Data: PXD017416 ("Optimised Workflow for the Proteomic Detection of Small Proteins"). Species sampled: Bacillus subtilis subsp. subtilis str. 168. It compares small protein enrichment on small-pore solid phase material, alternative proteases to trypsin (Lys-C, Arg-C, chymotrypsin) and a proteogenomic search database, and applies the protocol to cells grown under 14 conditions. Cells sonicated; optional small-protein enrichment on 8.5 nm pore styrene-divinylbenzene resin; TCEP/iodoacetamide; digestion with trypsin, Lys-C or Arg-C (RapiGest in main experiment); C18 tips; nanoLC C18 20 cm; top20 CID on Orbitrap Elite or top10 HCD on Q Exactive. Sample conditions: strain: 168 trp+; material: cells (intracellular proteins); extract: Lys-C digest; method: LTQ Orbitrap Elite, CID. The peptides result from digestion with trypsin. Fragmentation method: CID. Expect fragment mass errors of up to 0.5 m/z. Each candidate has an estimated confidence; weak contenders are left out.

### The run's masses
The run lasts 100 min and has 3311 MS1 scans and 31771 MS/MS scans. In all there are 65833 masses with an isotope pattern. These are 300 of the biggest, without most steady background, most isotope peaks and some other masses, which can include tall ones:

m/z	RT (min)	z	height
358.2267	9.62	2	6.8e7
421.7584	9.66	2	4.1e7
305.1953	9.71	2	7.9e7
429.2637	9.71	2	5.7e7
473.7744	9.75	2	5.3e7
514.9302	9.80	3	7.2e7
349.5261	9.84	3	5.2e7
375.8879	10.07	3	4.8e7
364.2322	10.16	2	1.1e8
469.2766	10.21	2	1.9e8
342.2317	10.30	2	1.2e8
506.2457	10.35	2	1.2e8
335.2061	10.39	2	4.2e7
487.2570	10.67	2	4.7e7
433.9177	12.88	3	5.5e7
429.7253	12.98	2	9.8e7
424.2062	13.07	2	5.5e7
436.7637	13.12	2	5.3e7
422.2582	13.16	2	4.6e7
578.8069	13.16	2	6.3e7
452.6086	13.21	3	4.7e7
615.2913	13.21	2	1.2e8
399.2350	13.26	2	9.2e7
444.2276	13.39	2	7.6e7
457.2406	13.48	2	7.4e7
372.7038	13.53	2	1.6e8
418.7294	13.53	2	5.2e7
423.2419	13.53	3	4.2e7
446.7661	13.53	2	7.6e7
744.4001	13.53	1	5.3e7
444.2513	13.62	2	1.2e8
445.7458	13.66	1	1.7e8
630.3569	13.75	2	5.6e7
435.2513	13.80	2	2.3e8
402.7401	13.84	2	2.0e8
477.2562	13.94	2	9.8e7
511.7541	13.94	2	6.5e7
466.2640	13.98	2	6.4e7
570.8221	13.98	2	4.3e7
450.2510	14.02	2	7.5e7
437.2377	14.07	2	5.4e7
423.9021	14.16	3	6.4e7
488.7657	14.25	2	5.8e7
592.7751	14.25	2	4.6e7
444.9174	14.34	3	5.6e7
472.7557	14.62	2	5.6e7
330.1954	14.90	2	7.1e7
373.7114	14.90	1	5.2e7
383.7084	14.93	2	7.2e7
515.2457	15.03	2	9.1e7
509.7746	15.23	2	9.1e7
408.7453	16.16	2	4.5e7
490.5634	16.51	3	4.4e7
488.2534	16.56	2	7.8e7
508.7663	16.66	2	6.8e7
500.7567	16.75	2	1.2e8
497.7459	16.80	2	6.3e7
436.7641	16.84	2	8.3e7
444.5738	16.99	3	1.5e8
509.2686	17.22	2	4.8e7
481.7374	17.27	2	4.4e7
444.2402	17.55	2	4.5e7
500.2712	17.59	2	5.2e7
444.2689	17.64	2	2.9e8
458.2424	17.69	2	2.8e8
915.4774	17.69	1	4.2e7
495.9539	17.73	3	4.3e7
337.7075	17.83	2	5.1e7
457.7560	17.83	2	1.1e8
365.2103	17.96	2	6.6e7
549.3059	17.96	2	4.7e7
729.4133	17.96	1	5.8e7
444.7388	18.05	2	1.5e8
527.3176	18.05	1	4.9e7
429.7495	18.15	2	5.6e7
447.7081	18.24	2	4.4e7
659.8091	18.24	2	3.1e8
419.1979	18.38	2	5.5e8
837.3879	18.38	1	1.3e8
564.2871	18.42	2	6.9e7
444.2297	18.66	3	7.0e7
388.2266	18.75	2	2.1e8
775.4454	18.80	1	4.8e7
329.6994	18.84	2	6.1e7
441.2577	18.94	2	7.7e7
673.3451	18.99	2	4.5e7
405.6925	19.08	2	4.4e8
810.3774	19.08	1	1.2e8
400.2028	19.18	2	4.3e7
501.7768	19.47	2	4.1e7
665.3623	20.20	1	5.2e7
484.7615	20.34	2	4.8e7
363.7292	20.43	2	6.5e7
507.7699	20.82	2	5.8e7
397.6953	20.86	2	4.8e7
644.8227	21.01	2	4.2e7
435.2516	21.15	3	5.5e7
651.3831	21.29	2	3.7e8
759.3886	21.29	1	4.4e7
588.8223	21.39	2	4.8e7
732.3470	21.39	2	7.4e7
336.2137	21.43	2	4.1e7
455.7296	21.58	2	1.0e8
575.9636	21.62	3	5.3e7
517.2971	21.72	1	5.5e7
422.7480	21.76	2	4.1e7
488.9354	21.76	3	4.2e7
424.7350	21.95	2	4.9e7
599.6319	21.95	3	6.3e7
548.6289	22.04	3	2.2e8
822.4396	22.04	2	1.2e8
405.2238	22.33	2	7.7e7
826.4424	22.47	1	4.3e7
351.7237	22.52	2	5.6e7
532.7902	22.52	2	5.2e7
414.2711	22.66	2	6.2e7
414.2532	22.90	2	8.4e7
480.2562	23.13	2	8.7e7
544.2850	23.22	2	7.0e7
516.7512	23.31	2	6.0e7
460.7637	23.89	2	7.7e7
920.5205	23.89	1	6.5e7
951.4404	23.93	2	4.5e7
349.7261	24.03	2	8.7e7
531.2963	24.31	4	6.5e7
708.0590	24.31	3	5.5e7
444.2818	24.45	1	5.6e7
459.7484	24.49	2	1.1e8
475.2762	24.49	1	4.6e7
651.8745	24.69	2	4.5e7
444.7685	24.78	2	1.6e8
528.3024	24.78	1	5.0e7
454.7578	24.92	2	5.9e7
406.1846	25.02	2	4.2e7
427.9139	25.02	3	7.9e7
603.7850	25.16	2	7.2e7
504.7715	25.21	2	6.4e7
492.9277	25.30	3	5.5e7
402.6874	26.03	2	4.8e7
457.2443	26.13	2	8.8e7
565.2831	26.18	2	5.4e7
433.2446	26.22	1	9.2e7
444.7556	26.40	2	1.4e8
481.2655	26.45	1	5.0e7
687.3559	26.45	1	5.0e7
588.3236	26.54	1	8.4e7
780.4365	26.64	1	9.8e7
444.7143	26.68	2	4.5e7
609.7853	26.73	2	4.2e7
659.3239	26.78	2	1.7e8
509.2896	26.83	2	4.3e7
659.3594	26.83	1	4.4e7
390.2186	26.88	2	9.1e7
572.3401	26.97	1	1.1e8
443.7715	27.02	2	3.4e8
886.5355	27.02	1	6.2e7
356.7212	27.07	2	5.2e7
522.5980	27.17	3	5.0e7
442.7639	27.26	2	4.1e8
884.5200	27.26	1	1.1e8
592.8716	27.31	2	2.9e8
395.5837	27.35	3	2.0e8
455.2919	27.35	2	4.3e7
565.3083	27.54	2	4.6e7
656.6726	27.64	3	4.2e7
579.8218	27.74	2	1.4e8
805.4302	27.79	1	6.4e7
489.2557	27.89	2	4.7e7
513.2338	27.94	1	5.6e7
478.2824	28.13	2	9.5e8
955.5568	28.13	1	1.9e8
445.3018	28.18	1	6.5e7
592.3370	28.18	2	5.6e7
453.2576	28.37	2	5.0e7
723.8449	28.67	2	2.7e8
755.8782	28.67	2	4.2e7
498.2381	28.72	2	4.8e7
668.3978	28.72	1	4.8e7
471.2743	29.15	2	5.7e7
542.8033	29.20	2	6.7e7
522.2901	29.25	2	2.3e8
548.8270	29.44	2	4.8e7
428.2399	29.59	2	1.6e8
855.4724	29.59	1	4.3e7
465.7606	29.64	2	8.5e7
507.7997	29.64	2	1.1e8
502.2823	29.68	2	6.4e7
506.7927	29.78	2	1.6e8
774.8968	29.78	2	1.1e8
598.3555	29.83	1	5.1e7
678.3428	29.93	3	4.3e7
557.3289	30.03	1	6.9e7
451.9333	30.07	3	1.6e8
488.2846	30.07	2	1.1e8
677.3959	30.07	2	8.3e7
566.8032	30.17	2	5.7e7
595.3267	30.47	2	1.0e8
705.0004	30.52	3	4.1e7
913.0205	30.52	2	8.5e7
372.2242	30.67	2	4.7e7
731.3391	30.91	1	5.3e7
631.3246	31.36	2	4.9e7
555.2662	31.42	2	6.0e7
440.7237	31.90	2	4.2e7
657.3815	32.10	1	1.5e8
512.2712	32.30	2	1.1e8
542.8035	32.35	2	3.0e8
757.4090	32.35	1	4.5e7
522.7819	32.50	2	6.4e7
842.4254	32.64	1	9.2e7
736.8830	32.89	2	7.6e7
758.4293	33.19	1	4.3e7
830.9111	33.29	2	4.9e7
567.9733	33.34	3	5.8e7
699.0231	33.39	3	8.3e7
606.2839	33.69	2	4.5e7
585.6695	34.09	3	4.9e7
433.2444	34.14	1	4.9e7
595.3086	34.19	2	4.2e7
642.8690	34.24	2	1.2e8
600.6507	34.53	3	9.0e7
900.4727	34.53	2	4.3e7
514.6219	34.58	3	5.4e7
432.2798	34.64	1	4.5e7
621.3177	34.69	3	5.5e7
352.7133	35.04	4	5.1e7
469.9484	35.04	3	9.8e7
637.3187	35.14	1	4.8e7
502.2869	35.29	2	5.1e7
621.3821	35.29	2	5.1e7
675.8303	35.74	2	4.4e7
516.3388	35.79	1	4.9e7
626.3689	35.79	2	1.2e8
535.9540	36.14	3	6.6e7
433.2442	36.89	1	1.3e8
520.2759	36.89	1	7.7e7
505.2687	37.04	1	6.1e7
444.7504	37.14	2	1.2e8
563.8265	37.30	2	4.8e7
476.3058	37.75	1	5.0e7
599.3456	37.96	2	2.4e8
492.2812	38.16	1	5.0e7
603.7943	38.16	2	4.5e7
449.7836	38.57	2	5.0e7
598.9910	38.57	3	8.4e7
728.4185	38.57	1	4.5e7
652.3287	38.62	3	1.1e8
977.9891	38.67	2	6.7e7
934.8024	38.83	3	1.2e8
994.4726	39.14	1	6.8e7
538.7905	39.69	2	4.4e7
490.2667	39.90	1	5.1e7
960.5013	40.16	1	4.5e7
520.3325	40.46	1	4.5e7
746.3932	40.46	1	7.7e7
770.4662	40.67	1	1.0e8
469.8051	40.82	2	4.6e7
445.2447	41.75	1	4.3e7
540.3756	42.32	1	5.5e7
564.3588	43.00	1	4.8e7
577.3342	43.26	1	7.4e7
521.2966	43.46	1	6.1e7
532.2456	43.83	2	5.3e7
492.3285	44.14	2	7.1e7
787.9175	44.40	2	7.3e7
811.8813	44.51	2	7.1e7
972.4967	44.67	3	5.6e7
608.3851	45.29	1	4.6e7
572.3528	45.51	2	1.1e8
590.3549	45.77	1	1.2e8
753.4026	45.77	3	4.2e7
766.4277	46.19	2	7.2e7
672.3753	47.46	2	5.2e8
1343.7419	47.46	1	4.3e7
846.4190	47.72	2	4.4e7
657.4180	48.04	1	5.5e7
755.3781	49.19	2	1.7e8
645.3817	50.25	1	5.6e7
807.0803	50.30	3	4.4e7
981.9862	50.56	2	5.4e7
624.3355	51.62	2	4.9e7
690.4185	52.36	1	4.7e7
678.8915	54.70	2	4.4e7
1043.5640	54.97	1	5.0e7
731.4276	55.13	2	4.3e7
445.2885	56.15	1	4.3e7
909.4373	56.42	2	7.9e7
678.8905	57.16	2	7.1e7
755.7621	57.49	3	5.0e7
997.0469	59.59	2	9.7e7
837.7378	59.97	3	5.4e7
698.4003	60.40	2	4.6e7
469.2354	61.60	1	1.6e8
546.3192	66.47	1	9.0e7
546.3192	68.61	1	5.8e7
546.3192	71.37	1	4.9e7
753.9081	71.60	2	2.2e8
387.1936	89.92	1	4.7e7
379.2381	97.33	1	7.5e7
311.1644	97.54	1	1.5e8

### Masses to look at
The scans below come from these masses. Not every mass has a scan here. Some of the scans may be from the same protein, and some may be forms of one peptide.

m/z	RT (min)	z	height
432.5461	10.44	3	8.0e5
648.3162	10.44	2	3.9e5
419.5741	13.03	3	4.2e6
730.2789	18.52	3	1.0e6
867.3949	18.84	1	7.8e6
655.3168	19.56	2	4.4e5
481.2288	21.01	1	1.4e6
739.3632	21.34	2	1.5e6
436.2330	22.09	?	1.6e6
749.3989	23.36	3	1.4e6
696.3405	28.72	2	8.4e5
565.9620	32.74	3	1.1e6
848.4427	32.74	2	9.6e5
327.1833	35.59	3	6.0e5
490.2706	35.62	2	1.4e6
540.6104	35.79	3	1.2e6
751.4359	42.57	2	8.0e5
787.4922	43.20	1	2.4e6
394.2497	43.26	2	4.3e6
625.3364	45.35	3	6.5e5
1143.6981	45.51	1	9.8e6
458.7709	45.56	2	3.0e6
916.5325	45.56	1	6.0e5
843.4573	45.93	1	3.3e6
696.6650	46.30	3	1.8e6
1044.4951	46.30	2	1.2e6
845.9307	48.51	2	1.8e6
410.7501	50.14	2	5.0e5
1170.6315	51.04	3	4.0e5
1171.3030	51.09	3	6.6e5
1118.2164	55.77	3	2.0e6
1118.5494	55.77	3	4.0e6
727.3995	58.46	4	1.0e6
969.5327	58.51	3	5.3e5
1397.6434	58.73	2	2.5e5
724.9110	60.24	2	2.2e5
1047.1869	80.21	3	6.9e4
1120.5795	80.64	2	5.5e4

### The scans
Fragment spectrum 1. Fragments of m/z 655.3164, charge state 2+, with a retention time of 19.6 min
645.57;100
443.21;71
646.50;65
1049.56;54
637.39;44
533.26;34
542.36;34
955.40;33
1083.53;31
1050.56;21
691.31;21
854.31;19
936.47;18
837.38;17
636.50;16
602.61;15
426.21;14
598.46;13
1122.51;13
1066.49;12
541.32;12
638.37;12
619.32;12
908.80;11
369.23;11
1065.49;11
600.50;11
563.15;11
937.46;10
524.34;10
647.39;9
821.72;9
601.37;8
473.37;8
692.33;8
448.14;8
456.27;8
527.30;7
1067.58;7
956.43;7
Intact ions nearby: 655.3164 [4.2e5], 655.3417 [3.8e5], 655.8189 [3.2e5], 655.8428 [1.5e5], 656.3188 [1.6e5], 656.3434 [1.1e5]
Fragment matches: y4 = 448.14, y5 +D = 563.15, y6 +Q = 691.31, y7 +Y = 854.31, y8 +T = 955.40, y9 +Q = 1083.53, y9^2+ = 542.36, b4 = 456.27, b5 +Y = 619.32, y7-NH3 = 837.38, y9-H2O = 1065.49, y9-NH3 = 1066.49, y9-H2O^2+ = 533.26, y6 iso1 = 692.33, y8 iso1 = 956.43, y9-NH3 iso1 = 1067.58
Leading candidate: IIQTYQDEN[Deamidated]GK - 0.90
Protein: Glutamine--fructose-6-phosphate aminotransferase [isomerizing] (glmS, P0CI73)

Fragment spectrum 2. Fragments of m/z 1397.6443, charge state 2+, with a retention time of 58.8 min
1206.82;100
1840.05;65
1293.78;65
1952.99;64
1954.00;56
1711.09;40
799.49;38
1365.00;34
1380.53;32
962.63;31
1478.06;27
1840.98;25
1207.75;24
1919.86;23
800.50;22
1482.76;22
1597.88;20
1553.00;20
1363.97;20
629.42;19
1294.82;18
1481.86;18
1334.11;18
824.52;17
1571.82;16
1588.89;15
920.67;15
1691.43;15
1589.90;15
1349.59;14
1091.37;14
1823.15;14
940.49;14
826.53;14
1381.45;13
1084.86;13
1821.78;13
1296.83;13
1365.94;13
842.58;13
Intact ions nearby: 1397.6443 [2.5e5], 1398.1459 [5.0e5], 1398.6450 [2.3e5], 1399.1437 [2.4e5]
Fragment matches: y5 = 629.42, y7 +GI = 799.49, y8 +Y = 962.63, y10 +PF = 1206.82, y11 +S = 1293.78, y13 +ST = 1481.86, y15 +ND = 1711.09, y16 +E = 1840.05, y16^2+ = 920.67, y17 +I = 1952.99, b7 = 842.58, b9 +IE = 1084.86, b14 = 1588.89, b7-H2O = 824.52, b11-NH3 = 1296.83, b14-NH3 = 1571.82, y7 iso1 = 800.50, y10 iso1 = 1207.75, y11 iso1 = 1294.82, b14 iso1 = 1589.90, y16 iso1 = 1840.98, y17 iso1 = 1954.00
Leading candidate: EELQDNIIENDSTSPFYGIYFGDK - 0.90
Protein: Uncharacterized N-acetyltransferase YlbP (ylbP, O34468)

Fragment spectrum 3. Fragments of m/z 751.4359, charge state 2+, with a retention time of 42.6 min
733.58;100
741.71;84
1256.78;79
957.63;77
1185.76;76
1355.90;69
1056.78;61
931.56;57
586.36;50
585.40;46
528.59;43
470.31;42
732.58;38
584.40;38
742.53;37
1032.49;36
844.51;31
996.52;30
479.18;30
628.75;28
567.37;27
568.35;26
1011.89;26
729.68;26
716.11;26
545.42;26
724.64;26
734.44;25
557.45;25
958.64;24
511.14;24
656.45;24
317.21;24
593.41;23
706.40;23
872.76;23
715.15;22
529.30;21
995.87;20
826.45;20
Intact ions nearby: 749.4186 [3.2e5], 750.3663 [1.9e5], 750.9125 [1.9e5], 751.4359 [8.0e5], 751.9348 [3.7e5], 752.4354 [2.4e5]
Fragment matches: y3 +AVK = 317.21, y5 +VE = 545.42, y13^2+ = 716.11, b5 = 557.45, b6 +V = 656.45, b8 +ST = 844.51, b9 +I = 957.63, b10 +V = 1056.78, b11 +E = 1185.76, b11^2+ = 593.41, b12 +A = 1256.78, b13 +V = 1355.90, b8-H2O = 826.45, a5 = 529.30, b9 iso1 = 958.64
Leading candidate: ALRDTVSTIVEAVK - 0.99
Protein: Cell shape-determining protein MreB (mreB, Q01465)

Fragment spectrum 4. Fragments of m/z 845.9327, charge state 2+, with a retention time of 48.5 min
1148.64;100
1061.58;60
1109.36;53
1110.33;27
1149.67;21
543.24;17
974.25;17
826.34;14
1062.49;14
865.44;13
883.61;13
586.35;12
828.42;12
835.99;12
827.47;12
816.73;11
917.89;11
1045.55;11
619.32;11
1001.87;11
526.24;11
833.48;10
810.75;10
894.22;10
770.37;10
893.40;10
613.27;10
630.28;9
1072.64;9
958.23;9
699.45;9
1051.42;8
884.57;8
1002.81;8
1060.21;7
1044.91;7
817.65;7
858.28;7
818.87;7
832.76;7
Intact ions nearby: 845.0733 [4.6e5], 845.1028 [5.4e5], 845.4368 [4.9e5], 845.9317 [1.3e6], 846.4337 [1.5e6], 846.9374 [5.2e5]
Fragment matches: y5 = 619.32, y7 +FV = 865.44, y9 +PV = 1061.58, y10 +S = 1148.64, b5 = 543.24, b6 +S = 630.28, b8 +PV = 826.34, b10 +FV = 1072.64, b5-NH3 = 526.24, b6-NH3 = 613.27, y9 iso1 = 1062.49, y10 iso1 = 1149.67
Leading candidate: SLDNISPVFVDVEEK - 0.80
Protein: Uncharacterized protein YwhD (ywhD, P70996), if the peptide is right

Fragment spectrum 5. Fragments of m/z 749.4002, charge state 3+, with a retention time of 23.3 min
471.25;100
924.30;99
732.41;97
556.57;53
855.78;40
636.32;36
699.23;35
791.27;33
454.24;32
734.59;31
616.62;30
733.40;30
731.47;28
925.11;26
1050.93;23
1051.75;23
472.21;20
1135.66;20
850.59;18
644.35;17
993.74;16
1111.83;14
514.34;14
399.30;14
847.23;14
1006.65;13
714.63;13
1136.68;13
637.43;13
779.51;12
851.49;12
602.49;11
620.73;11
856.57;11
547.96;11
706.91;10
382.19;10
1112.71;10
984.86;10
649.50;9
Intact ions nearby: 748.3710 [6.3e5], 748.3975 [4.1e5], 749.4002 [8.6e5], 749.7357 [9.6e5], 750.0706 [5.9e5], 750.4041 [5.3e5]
Fragment matches: y10 = 1111.83, y10^2+ = 556.57, y13^2+ +GVE = 699.23, y14^2+ +A = 734.59, y15^2+ +L = 791.27, y16^2+ +E = 855.78, y17^2+ +H = 924.30, y20^3+ +ATV = 706.91, b8 = 779.51, b9 +A = 850.59, b10^2+ +G = 454.24, b11 +V = 1006.65, b12 +E = 1135.66, b20^2+ = 993.74, b20-H2O^2+ = 984.86, y17^3+ or b13^2+ = 616.62, b21^2+ or y20-H2O^2+ = 1050.93, b9 iso1 = 851.49, y10 iso1 = 1112.71, b12 iso1 = 1136.68
Leading candidate: AGATVHELAGVEPNPRVSTVNK - 0.99
Protein: Probable NADH-dependent butanol dehydrogenase 1 (yugJ, O05239)

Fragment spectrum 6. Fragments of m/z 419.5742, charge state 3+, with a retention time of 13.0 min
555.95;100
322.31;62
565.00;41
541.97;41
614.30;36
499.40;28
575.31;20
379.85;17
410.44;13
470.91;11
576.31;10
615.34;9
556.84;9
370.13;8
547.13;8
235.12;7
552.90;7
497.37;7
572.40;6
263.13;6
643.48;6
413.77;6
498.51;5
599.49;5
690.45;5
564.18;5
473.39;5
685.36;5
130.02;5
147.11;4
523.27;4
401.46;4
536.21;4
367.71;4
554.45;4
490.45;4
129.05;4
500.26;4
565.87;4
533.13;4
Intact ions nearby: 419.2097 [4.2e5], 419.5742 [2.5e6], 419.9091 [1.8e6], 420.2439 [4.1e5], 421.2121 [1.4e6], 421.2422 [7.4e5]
Fragment matches: y1 +K = 147.11, y4 +RGL = 473.39, y5 +V = 572.40, y6 +A = 643.48, y6^2+ = 322.31, y7^2+ +D = 379.85, b3 +RVN = 370.13, b5 +ED = 614.30, b6 +A = 685.36, b8^2+ +VR = 470.91, b10^2+ +GL = 555.95, y10-H2O^2+ = 541.97, b9^2+ or b4 = 499.40, b5 iso1 = 615.34
Leading candidate: RVNEDAVRGLK - 0.99
Protein: Putative HMP/thiamine-binding protein YkoF (ykoF, O34911)

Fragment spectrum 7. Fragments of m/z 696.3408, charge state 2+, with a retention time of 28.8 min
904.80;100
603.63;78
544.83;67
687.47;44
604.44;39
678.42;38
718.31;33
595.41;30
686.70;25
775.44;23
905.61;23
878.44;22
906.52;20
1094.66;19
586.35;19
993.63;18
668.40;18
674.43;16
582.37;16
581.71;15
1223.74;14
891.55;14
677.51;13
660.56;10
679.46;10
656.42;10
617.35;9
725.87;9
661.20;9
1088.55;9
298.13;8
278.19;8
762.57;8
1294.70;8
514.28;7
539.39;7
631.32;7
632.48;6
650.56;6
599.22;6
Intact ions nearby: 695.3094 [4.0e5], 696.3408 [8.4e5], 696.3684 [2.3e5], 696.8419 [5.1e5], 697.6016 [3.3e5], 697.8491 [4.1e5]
Fragment matches: y8 = 906.52, y9 +S = 993.63, y10 +T = 1094.66, y11 +E = 1223.74, y12 +A = 1294.70, b3 +PAE = 298.13, b6 +TSM = 617.35, y11-H2O^2+ = 603.63, b6-H2O = 599.22, b8 or y7 = 775.44, prec-H2O^2+ = 687.47
Leading candidate: PAETSMSAEELVK - 0.99
Protein: Uncharacterized protein YjoA (yjoA, O34334)

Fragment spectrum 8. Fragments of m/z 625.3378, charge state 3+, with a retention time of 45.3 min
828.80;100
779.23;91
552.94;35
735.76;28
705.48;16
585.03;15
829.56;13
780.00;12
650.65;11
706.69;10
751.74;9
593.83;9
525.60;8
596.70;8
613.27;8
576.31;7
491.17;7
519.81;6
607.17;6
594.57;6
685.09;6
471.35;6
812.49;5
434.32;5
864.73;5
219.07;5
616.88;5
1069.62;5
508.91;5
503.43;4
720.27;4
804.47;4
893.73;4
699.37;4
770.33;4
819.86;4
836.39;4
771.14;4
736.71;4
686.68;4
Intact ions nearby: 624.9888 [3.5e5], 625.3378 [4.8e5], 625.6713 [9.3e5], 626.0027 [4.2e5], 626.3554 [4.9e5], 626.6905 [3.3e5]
Fragment matches: y5 = 503.43, y10^2+ = 525.60, y11^2+ +H = 593.83, y12^2+ +L = 650.65, y14^2+ +GL = 735.76, y15^2+ +S = 779.23, y16^2+ +V = 828.80, y16^3+ = 552.94, y17^3+ +M = 596.70, b2 +SM = 219.07, b9^2+ = 491.17, b13^2+ = 686.68, b17^2+ = 864.73, y8-H2O = 804.47, y11-H2O^2+ = 585.03
Leading candidate: SMVSGLLHRAGFDSVLGK - 0.99
Protein: Uncharacterized protein YgxB (ygxB, P37874)

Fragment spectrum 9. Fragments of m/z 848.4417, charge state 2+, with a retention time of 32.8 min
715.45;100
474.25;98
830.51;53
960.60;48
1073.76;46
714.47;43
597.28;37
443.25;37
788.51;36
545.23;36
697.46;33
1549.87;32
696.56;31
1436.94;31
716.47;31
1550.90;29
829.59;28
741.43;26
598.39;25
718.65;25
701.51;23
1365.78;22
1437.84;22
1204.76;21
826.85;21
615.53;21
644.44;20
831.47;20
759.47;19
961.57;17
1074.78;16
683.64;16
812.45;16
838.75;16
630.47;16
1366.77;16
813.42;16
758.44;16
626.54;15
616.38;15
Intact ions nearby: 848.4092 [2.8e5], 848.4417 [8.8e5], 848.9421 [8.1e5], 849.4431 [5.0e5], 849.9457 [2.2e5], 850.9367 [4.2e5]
Fragment matches: y7 = 788.51, y9 +GD = 960.60, y10 +I = 1073.76, y11 +M = 1204.76, b12 = 1365.78, b12^2+ = 683.64, b14 +AI = 1549.87, y6-NH3 = 615.53, b4-H2O = 474.25, y9 iso1 = 961.57, y10 iso1 = 1074.78, b12 iso1 = 1366.77, b14 iso1 = 1550.90
Leading candidate: TYNLMIGDRTAEAIK - 0.99
Protein: Cell shape-determining protein MreB (mreB, Q01465)

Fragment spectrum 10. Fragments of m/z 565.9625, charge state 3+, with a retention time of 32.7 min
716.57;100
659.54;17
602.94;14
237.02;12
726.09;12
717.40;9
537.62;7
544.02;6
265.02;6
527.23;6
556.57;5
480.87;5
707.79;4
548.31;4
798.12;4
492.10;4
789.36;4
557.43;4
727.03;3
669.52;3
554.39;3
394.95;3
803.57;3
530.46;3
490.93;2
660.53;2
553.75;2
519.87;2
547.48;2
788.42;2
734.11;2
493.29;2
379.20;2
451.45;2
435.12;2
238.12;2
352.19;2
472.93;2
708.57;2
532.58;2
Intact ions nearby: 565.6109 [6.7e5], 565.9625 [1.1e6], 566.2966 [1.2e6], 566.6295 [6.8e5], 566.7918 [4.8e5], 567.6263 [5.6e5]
Fragment matches: y7 = 788.42, y7^2+ = 394.95, y9^2+ +GD = 480.87, y11^2+ +MI = 602.94, y12^2+ +L = 659.54, y13^2+ +N = 716.57, y14^2+ +Y = 798.12, b2 +TY = 265.02, b3 +N = 379.20, b4 +L = 492.10, a2 = 237.02
Leading candidate: TYNLMIGDRTAEAIK - 0.99
Protein: Cell shape-determining protein MreB (mreB, Q01465)

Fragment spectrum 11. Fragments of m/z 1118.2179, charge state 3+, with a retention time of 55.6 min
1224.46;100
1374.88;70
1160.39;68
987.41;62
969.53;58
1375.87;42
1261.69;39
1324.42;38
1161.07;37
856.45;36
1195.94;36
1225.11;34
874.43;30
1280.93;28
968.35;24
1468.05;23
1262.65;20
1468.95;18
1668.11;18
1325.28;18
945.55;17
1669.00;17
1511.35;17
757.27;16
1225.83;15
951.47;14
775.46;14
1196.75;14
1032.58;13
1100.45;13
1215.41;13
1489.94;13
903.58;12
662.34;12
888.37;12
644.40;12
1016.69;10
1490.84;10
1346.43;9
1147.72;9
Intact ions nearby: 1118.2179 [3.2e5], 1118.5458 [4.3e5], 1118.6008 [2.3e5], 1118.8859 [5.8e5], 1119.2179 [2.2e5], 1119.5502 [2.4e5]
Fragment matches: y6 = 662.34, y7 +L = 775.46, y8 +Q = 903.58, y9 +E = 1032.58, y10 +D = 1147.72, y11 +N = 1261.69, y13 +DI = 1489.94, y20^2+ = 1160.39, y21^2+ +A = 1195.94, y22^2+ +G = 1224.46, y24^2+ +SL = 1324.42, y26^2+ +WT = 1468.05, b21^2+ = 1161.07, b22^2+ +E = 1225.83, b24^2+ +QL = 1346.43, y6-H2O = 644.40, b8-H2O = 888.37, b9-H2O = 945.55, y23^2+ or b23-H2O^2+ = 1280.93, y25^2+ or y12 = 1374.88, y11 iso1 = 1262.65, y13 iso1 = 1490.84
Leading candidate: LSAFWTSLGAPNRLADYDINDEQLDTIADK - 0.90
Protein: Probable NADH-dependent butanol dehydrogenase 1 (yugJ, O05239)

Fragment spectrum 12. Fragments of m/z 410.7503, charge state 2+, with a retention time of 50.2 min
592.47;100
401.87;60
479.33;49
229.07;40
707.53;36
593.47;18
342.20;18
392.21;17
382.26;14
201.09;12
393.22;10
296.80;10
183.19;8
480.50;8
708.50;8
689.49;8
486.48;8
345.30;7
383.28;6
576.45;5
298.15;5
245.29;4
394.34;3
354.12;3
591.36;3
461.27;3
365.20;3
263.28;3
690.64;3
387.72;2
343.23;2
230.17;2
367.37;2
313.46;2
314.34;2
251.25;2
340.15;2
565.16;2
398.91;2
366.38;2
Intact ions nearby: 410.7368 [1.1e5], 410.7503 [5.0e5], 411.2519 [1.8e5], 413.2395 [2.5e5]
Fragment matches: y2 +LL = 245.29, y3 +H = 382.26, y4 +P = 479.33, y5 +L = 592.47, y5^2+ = 296.80, y6 +D = 707.53, b2 +ID = 229.07, b3 +L = 342.20, b5 +PH = 576.45, a2 = 201.09, prec-H2O^2+ = 401.87, y4 iso1 = 480.50, y5 iso1 = 593.47, y6 iso1 = 708.50
Leading candidate: IDLPHLL - 0.99
Protein: Quinolinate synthase (nadA, Q9KWZ1)

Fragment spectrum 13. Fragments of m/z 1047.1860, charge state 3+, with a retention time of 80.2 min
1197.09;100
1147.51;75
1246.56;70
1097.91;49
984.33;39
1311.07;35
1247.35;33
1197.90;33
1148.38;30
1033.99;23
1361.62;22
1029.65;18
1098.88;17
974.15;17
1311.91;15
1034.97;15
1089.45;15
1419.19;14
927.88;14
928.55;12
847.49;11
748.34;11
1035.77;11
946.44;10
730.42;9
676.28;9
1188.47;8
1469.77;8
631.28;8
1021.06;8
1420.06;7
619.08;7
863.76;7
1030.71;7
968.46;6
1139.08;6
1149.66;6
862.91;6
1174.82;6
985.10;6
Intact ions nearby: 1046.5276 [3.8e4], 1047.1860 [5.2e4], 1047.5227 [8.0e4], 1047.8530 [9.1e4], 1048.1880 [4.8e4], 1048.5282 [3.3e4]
Fragment matches: y15^2+ = 862.91, y16^2+ +E = 927.88, y17^2+ +I = 984.33, y18^2+ +V = 1033.99, y19^2+ +Q = 1097.91, y20^2+ +V = 1147.51, y21^2+ +V = 1197.09, y22^2+ +V = 1246.56, y23^2+ +E = 1311.07, y24^2+ +T = 1361.62, b7 = 748.34, b8 +V = 847.49, b9 +V = 946.44, b6-H2O = 631.28, b7-H2O = 730.42, b9-H2O = 928.55, b26^2+ or y25^2+ = 1419.19
Leading candidate: SDTDTEVVVQVIEQFVNGGLETEEAFRK - 0.90
Protein: Glutamine--fructose-6-phosphate aminotransferase [isomerizing] (glmS, P0CI73)

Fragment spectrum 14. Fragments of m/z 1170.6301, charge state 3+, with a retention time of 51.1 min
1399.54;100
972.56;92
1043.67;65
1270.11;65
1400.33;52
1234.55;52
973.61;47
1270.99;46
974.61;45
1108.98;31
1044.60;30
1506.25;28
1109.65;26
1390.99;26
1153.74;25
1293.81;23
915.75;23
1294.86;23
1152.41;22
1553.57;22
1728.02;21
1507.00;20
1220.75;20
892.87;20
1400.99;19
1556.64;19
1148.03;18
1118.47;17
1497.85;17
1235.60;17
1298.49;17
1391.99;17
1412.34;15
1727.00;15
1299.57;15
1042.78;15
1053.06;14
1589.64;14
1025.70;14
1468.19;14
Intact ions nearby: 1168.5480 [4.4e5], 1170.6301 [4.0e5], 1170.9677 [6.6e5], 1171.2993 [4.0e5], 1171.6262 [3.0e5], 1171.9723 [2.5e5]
Fragment matches: y9 = 915.75, y10 +G = 972.56, y11 +A = 1043.67, y13 +LH = 1293.81, y17^2+ = 892.87, y27^2+ = 1399.54, y29^2+ +NV = 1506.25, y30^2+ +T = 1556.64, b17 = 1727.00, b21^2+ = 1108.98, b23^2+ +LH = 1234.55, b24^2+ +A = 1270.11, b25^2+ +G = 1298.49, b28^2+ +PEI = 1468.19, y11-H2O = 1025.70, y10 iso1 = 973.61, y11 iso1 = 1044.60, y13 iso1 = 1294.86
Leading candidate: ALTITNVPGSTLSREADYTLLLHAGPEIAVASTK - 0.90
Protein: Glutamine--fructose-6-phosphate aminotransferase [isomerizing] (glmS, P0CI73)

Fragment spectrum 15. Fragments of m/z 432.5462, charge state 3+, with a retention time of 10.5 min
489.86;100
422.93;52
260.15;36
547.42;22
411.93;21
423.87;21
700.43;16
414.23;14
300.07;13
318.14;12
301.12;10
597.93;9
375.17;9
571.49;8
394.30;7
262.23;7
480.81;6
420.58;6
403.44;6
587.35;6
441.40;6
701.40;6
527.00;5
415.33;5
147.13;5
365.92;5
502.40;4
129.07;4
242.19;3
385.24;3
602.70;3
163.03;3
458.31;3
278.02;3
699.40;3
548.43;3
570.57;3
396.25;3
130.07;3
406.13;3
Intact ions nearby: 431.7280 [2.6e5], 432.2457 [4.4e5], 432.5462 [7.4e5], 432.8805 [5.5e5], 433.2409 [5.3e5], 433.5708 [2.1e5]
Fragment matches: y1 +K = 147.13, y8^2+ = 441.40, y9^2+ +P = 489.86, y10^2+ +D = 547.42, y11^2+ +T = 597.93, b3 +TTD = 318.14, y4-NH3 = 414.23, b3-H2O or y3-NH3 = 300.07
Leading candidate: TTDPHDTPNVAK - 0.95
Protein: Cell division protein FtsX (ftsX, O34876)

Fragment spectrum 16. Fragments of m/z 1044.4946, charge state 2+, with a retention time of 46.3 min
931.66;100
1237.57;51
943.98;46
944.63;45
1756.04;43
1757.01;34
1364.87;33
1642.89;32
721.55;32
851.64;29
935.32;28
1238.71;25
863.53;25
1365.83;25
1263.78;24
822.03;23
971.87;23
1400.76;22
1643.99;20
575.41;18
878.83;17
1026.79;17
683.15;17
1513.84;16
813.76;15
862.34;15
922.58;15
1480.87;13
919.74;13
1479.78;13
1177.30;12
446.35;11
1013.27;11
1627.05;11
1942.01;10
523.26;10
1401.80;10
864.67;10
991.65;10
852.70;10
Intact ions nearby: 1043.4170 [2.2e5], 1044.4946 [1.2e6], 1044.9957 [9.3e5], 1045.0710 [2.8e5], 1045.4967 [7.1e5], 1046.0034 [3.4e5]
Fragment matches: y3 +LWK = 446.35, y4 +E = 575.41, y6 +YL = 851.64, y10 = 1364.87, y10^2+ = 683.15, y11 +D = 1479.78, y12 +F = 1627.05, y14^2+ +PY = 943.98, b10 = 1237.57, b11 +Y = 1400.76, b12 +L = 1513.84, b13 +E = 1642.89, b13^2+ = 822.03, b14 +L = 1756.04, b14^2+ = 878.83, b15 +W = 1942.01, b15^2+ = 971.87, y14-H2O^2+ = 935.32, y6 iso1 = 852.70, b10 iso1 = 1238.71, y10 iso1 = 1365.83, b11 iso1 = 1401.80, y11 iso1 = 1480.87, b13 iso1 = 1643.99, b14 iso1 = 1757.01
Leading candidate: SNPYFDNRQDYLELWK - 0.99
Protein: Uncharacterized N-acetyltransferase YlbP (ylbP, O34468)

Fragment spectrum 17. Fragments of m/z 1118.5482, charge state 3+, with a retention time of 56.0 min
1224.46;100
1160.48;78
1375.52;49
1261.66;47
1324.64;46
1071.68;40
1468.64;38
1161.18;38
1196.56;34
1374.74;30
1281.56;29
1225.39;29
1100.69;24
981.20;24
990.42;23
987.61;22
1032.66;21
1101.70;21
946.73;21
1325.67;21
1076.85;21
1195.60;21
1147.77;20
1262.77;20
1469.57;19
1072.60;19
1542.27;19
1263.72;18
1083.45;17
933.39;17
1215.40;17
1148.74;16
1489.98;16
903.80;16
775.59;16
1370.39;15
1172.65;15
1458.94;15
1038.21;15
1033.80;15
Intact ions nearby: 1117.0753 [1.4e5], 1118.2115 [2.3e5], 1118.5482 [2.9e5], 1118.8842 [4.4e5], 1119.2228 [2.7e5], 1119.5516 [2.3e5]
Against scan 11, the neutral mass is about 0.99 Da heavier. Recurring here: scan 11's y8, y9, y10, y11, y13, y20^2+, y22^2+ and y24^2+.
Fragment matches: y7 = 775.59, y8 +Q = 903.80, y9 +E = 1032.66, y10 +D = 1147.77, y11 +N = 1261.66, y12 +I = 1374.74, y13 +D = 1489.98, y20^2+ = 1160.48, y21^2+ +A = 1196.56, y22^2+ +G = 1224.46, y24^2+ +SL = 1324.64, y25^2+ +T = 1375.52, y26^2+ +W = 1468.64, b17^2+ = 933.39, b18^2+ +D = 990.42, b19-H2O^2+ = 1038.21, y9 iso1 = 1033.80, y10 iso1 = 1148.74, y11 iso1 = 1262.77
Leading candidate: LSAFWTSLGAPN[Deamidated]RLADYDINDEQLDTIADK - 0.70
Protein: Probable NADH-dependent butanol dehydrogenase 1 (yugJ, O05239), if the peptide is right

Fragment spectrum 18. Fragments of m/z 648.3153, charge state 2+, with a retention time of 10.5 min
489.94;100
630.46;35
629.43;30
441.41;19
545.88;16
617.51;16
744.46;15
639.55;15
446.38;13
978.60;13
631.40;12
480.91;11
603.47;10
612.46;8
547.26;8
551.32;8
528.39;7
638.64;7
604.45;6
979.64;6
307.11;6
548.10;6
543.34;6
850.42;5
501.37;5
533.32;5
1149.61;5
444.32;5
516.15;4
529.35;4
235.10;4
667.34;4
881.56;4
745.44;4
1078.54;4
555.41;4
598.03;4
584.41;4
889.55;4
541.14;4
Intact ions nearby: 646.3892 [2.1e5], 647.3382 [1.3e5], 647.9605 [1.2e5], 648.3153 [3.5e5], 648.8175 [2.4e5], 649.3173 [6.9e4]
Same neutral mass as scan 15, in a different charge state and at about the same time. Recurring here: scan 15's y8^2+, y9^2+, y10^2+ and y11^2+.
Fragment matches: y5 = 528.39, y6 +T = 629.43, y7 +D = 744.46, y8 +H = 881.56, y8^2+ = 441.41, y9 +P = 978.60, y9^2+ = 489.94, y10^2+ +D = 547.26, y11^2+ +T = 598.03, b6 = 667.34, b10 = 1078.54, b11 +A = 1149.61, y6-NH3 = 612.46, y9-H2O^2+ = 480.91, prec-H2O^2+ = 639.55, y7 iso1 = 745.44, y9 iso1 = 979.64
Leading candidate: TTDPHDTPNVAK - 0.99
Protein: Cell division protein FtsX (ftsX, O34876)

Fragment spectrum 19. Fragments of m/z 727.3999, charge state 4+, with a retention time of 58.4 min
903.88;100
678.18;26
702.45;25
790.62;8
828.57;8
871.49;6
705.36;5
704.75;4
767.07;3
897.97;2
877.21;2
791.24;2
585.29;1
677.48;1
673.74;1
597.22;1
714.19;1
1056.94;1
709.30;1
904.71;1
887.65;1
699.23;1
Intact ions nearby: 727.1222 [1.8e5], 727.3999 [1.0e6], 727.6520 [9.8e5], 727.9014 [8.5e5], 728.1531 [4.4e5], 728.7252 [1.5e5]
Fragment matches: y7 = 871.49, y22^3+ = 767.07, y26^3+ = 903.88, b15^2+ or y23^3+ = 790.62
Leading candidate: TPPELAADIMDRGIVLTGGGALLRNLDK - 0.90
Protein: Cell shape-determining protein MreB (mreB, Q01465)

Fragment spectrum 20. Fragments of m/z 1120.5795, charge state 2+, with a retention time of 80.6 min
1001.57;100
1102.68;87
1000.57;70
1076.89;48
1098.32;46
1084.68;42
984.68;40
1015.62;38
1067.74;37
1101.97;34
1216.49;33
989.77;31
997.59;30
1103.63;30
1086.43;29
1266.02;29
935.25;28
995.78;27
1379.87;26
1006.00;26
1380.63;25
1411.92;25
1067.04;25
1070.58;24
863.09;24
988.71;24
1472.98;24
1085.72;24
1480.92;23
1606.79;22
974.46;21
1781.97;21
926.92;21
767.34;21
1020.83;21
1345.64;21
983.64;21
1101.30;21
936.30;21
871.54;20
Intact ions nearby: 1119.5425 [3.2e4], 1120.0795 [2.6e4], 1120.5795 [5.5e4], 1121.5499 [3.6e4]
Fragment matches: y12 = 1379.87, y13 +T = 1480.92, y15^2+ +PF = 863.09, y16 +G = 1781.97, y17^2+ +S = 935.25, b10 = 974.46
Leading candidate: ISGISGPFTNMMESVLAFLPK via the M+1 peak - 0.60
Protein: Uncharacterized protein YgxB (ygxB, P37874), if the peptide is right

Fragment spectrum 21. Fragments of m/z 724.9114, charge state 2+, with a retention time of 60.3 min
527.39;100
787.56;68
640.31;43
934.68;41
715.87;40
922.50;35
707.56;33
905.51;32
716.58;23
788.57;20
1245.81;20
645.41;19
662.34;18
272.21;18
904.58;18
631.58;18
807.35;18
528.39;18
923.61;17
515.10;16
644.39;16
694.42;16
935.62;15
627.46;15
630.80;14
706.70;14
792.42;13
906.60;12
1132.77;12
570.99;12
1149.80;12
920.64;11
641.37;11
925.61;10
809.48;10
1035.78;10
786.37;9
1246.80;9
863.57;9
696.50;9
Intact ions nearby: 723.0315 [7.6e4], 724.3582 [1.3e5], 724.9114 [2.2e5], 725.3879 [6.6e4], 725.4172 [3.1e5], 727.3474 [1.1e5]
Fragment matches: y5 = 527.39, y7 +FI = 787.56, y8 +F = 934.68, y9 +T = 1035.78, y10 +N = 1149.80, y12^2+ +IE = 696.50, b6 = 662.34, b7 +F = 809.48, b8 +I = 922.50, b11 +PIL = 1245.81, b6-H2O = 644.39, b6-NH3 = 645.41, b7-NH3 = 792.42, b8-H2O = 904.58, b8-NH3 = 905.51, a3 = 272.21, y6 or y11^2+ = 640.31, b10 or y10-NH3 = 1132.77, prec-H2O^2+ = 715.87, y5 iso1 = 528.39, y7 iso1 = 788.57, b8-NH3 iso1 = 906.60, b8 iso1 = 923.61, y8 iso1 = 935.62, b11 iso1 = 1246.80
Leading candidate: GIENTFFIPILGK - 0.99
Protein: UDP-N-acetylmuramoyl-tripeptide--D-alanyl-D-alanine ligase (murF, P96613)

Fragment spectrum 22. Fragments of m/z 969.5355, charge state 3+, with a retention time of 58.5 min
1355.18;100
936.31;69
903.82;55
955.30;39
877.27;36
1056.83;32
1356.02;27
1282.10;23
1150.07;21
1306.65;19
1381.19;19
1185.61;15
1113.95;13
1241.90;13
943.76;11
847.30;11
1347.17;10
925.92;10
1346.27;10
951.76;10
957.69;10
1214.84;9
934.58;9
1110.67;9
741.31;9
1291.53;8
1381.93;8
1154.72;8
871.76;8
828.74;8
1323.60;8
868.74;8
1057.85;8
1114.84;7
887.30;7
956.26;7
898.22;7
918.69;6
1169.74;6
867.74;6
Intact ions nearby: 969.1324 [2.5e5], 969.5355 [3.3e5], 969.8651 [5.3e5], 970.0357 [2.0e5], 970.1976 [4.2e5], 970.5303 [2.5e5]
Fragment matches: y7 = 871.76, y11 = 1113.95, y12 +T = 1214.84, y17^2+ = 877.27, y18^2+ +D = 934.58, y22^2+ = 1150.07, y23^2+ +A = 1185.61, y24^2+ +L = 1241.90, y25^2+ +E = 1306.65, y26^2+ +P = 1355.18, y26^3+ = 903.82, y27^3+ +P = 936.31, b11 = 1154.72, b14^2+ +RGI = 741.31, b16^2+ +VL = 847.30, b26^2+ = 1323.60, b27^2+ +D = 1381.19, y10 or y20^2+ = 1056.83, y11 iso1 = 1114.84
Leading candidate: TPPELAADIMDRGIVLTGGGALLRNLDK - 0.90
Protein: Cell shape-determining protein MreB (mreB, Q01465)

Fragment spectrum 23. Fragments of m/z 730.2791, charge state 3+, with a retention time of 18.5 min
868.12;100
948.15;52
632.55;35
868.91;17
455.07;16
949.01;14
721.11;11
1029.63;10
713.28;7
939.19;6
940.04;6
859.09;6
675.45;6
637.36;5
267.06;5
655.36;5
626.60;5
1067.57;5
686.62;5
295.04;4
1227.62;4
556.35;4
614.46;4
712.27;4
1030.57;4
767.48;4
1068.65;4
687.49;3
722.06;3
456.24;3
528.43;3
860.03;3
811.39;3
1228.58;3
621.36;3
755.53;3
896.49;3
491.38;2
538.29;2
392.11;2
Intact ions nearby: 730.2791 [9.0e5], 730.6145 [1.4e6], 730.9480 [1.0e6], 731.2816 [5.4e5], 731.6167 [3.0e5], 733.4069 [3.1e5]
Fragment matches: y7 = 811.39, y12^2+ = 675.45, y13^2+ +C[Carbamidomethyl] = 755.53, y15^2+ +PQ = 868.12, y16^2+ +C[Carbamidomethyl] = 948.15, y17^2+ +Y = 1029.63, b2 +MY = 295.04, b3 +C[Carbamidomethyl] = 455.07, a2 = 267.06, b10^2+ or y16^3+ = 632.55, b3 iso1 = 456.24
Leading candidate: MYC[Carbamidomethyl]PQC[Carbamidomethyl]GHQTDGGNFC[Carbamidomethyl]EK - 0.90
Protein: Uncharacterized protein YvbI (yvbI, O32246)

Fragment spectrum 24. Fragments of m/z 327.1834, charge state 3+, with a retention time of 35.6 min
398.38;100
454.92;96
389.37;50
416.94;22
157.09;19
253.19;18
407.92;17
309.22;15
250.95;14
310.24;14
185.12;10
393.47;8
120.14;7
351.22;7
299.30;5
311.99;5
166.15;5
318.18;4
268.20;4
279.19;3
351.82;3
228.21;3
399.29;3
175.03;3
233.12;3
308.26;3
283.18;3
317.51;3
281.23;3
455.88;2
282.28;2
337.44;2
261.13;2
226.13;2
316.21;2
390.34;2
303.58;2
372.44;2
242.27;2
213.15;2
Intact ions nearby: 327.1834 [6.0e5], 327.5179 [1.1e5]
Fragment matches: y1 +F = 166.15, y2 +L = 279.19, y6^2+ = 398.38, y7^2+ +L = 454.92, b2 +AL = 185.12, b7^2+ = 407.92, y6-H2O^2+ = 389.37, a2 = 157.09, imm F = 120.14
Leading candidate: ALEHIHLF - 0.99
Protein: Cell shape-determining protein MreB (mreB, Q01465)

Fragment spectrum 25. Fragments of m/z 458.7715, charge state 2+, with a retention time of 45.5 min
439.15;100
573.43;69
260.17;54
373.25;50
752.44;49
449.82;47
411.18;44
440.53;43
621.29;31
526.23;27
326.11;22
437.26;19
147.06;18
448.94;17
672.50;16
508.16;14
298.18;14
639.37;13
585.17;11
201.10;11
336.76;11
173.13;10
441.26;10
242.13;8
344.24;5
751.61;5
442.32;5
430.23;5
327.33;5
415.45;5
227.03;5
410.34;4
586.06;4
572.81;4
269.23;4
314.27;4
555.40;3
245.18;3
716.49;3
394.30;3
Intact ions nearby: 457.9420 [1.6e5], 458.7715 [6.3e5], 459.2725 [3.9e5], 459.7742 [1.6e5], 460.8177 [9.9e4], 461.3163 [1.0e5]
Fragment matches: y1 +K = 147.06, y2 +L = 260.17, y3 +I = 373.25, y5 +LS = 573.43, y6 +V = 672.50, y6^2+ = 336.76, y7^2+ +D = 394.30, b2 +ED = 245.18, b3 +V = 344.24, y2-H2O = 242.13, y5-H2O = 555.40, b2-H2O = 227.03, b3-H2O = 326.11, b4-H2O = 439.15, b5-H2O = 526.23, b6-H2O = 639.37, b7-H2O = 752.44, prec-H2O^2+ = 449.82
Leading candidate: EDVLSILK - 0.90
Protein: Probable NADH-dependent butanol dehydrogenase 1 (yugJ, O05239)

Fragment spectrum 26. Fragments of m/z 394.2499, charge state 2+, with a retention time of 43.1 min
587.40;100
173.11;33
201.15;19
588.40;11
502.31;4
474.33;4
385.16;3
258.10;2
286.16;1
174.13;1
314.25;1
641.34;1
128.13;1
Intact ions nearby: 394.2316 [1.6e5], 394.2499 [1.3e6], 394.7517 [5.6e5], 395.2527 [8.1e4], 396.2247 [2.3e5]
Fragment matches: y4 = 474.33, y5 +L = 587.40, b2 +SI = 201.15, b3 +L = 314.25, b6 +DVI = 641.34, a2 = 173.11, prec-H2O^2+ = 385.16, y5 iso1 = 588.40
Leading candidate: SILDVIK - 0.95
Protein: Quinolinate synthase (nadA, Q9KWZ1) (or a close relative)

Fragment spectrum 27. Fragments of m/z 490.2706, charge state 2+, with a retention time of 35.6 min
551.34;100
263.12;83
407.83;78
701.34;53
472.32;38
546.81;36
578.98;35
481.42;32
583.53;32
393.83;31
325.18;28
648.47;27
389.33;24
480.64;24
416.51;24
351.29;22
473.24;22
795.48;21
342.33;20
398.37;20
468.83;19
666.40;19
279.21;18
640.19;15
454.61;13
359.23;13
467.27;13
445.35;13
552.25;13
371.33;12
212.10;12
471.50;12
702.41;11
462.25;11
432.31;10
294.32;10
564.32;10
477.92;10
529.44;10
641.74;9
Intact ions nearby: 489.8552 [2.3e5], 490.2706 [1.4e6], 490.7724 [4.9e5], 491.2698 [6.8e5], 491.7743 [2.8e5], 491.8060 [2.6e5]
Fragment matches: y2 +LF = 279.21, y4 +IH = 529.44, y5 +H = 666.40, y6 +E = 795.48, b5 = 564.32, b6 +H = 701.34, b7^2+ +L = 407.83, prec-H2O^2+ = 481.42, b6 iso1 = 702.41
Leading candidate: ALEHIHLF - 0.99
Protein: Cell shape-determining protein MreB (mreB, Q01465)

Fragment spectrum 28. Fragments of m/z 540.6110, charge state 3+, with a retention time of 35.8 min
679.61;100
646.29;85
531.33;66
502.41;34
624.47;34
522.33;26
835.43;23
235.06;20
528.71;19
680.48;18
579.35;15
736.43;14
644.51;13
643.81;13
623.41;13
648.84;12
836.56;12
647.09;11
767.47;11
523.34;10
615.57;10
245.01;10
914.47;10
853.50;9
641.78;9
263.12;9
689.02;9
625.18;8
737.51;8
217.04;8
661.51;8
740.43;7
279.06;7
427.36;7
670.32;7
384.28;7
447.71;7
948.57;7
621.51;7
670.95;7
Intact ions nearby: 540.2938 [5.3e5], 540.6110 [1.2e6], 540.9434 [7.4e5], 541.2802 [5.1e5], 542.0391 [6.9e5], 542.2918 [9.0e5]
Fragment matches: y4 = 579.35, y6 +ST = 767.47, y6^2+ = 384.28, y8^2+ +YL = 522.33, y10^2+ +SR = 643.81, y11^2+ +A = 679.61, y12^3+ +F = 502.41, b2 +DF = 263.12, b6 = 740.43, b7 +L = 853.50, b7^2+ = 427.36, y11-H2O^2+ = 670.32, b2-H2O = 245.01, b7-H2O = 835.43, a2 = 235.06, b7-H2O iso1 = 836.56
Leading candidate: DFASRYLSTFERK - 0.99
Protein: Uncharacterized protein YgxB (ygxB, P37874)

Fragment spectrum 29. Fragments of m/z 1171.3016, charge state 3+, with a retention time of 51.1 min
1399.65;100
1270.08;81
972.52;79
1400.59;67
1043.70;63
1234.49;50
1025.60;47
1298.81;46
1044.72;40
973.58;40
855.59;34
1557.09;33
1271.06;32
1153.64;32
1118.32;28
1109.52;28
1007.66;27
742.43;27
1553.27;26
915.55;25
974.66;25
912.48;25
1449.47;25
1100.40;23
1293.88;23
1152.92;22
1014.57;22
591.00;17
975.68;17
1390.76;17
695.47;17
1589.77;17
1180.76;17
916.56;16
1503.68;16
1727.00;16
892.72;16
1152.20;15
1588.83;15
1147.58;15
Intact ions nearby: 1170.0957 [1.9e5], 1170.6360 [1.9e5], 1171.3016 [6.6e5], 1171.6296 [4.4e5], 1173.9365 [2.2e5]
Fragment matches: y9 = 915.55, y10 +G = 972.52, y11 +A = 1043.70, y12 +H = 1180.76, y12^2+ = 591.00, y13 +L = 1293.88, y17^2+ = 892.72, y27^2+ = 1399.65, y30^2+ +TN[Deamidated]V = 1557.09, y33^3+ +LTI = 1147.58, b21^2+ = 1109.52, b23^2+ +LH = 1234.49, b25^2+ +AG = 1298.81, b29^2+ = 1503.68, b30^2+ +V = 1553.27, b31^2+ +A = 1588.83, b17-H2O^2+ = 855.59, y9 iso1 = 916.56, y10 iso1 = 973.58, y11 iso1 = 1044.72
Leading candidate: ALTITN[Deamidated]VPGSTLSREADYTLLLHAGPEIAVASTK via the M+1 peak - 0.85; else ALTITNVPGSTLSREADYTLLLHAGPEIAVASTK via the M+2 peak - 0.05
Protein: Glutamine--fructose-6-phosphate aminotransferase [isomerizing] (glmS, P0CI73)

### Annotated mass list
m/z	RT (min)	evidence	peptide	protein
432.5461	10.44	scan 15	TTDPHDTPNVAK	ftsX
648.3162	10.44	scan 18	TTDPHDTPNVAK	ftsX
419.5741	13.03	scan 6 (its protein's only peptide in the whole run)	RVNEDAVRGLK	ykoF (rests on one peptide)
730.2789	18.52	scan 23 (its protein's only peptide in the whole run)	MYC[Carbamidomethyl]PQC[Carbamidomethyl]GHQTDGGNFC[Carbamidomethyl]EK	yvbI (rests on one peptide)
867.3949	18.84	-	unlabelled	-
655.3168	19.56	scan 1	IIQTYQDEN[Deamidated]GK	glmS
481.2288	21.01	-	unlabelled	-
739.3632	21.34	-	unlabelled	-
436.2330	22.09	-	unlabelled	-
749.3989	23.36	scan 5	AGATVHELAGVEPNPRVSTVNK	yugJ
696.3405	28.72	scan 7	PAETSMSAEELVK	yjoA
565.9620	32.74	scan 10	TYNLMIGDRTAEAIK	mreB
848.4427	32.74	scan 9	TYNLMIGDRTAEAIK	mreB
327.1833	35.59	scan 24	ALEHIHLF	mreB
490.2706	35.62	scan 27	ALEHIHLF	mreB
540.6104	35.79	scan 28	DFASRYLSTFERK	ygxB
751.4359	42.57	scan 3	ALRDTVSTIVEAVK	mreB
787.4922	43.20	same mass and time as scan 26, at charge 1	SILDVIK	nadA (or a close relative)
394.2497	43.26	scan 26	SILDVIK	nadA (or a close relative)
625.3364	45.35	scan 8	SMVSGLLHRAGFDSVLGK	ygxB
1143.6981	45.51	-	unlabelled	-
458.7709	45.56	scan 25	EDVLSILK	yugJ
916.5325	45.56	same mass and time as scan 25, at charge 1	EDVLSILK	yugJ
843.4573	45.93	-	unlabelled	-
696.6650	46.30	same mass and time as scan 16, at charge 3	SNPYFDNRQDYLELWK	ylbP
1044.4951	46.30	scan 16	SNPYFDNRQDYLELWK	ylbP
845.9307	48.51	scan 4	SLDNISPVFVDVEEK (uncertain)	ywhD, if the peptide is right
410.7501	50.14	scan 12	IDLPHLL	nadA
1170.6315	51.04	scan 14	ALTITNVPGSTLSREADYTLLLHAGPEIAVASTK	glmS
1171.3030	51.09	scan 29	ALTITN[Deamidated]VPGSTLSREADYTLLLHAGPEIAVASTK via the M+1 peak	glmS
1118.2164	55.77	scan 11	LSAFWTSLGAPNRLADYDINDEQLDTIADK	yugJ
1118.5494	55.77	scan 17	LSAFWTSLGAPN[Deamidated]RLADYDINDEQLDTIADK (uncertain)	yugJ, if the peptide is right
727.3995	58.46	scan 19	TPPELAADIMDRGIVLTGGGALLRNLDK	mreB
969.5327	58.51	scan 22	TPPELAADIMDRGIVLTGGGALLRNLDK	mreB
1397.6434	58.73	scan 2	EELQDNIIENDSTSPFYGIYFGDK	ylbP
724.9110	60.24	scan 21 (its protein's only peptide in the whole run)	GIENTFFIPILGK	murF (rests on one peptide)
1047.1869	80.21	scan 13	SDTDTEVVVQVIEQFVNGGLETEEAFRK	glmS
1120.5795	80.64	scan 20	ISGISGPFTNMMESVLAFLPK via the M+1 peak (uncertain)	ygxB, if the peptide is right

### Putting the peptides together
- Scans 1, 13, 14 and 29: 3 peptides of Glutamine--fructose-6-phosphate aminotransferase [isomerizing] (glmS, P0CI73). These scans cover residues 120-147, 266-276 and 367-400 of its 600 residues.
- Scans 2 and 16: 2 peptides of Uncharacterized N-acetyltransferase YlbP (ylbP, O34468). These scans cover residues 32-55 and 69-84 of its 160 residues.
- Scans 3, 9, 10, 19, 22, 24 and 27: 4 peptides of Cell shape-determining protein MreB (mreB, Q01465). These scans cover residues 198-212, 252-265, 271-298 and 325-332 of its 337 residues.
- Scans 5, 11 and 25: 3 peptides of Probable NADH-dependent butanol dehydrogenase 1 (yugJ, O05239). These scans cover residues 58-79, 332-361 and 377-384 of its 387 residues. Scan 17 may belong here too.
- Scans 8 and 28: 2 peptides of Uncharacterized protein YgxB (ygxB, P37874). These scans cover residues 363-380 and 521-533 of its 552 residues. Scan 20 may belong here too.
- Scans 12 and 26: 2 peptides of Quinolinate synthase (nadA, Q9KWZ1). These scans cover residues 2-8 and 326-332 of its 368 residues. 1 of the peptides could also come from a close relative.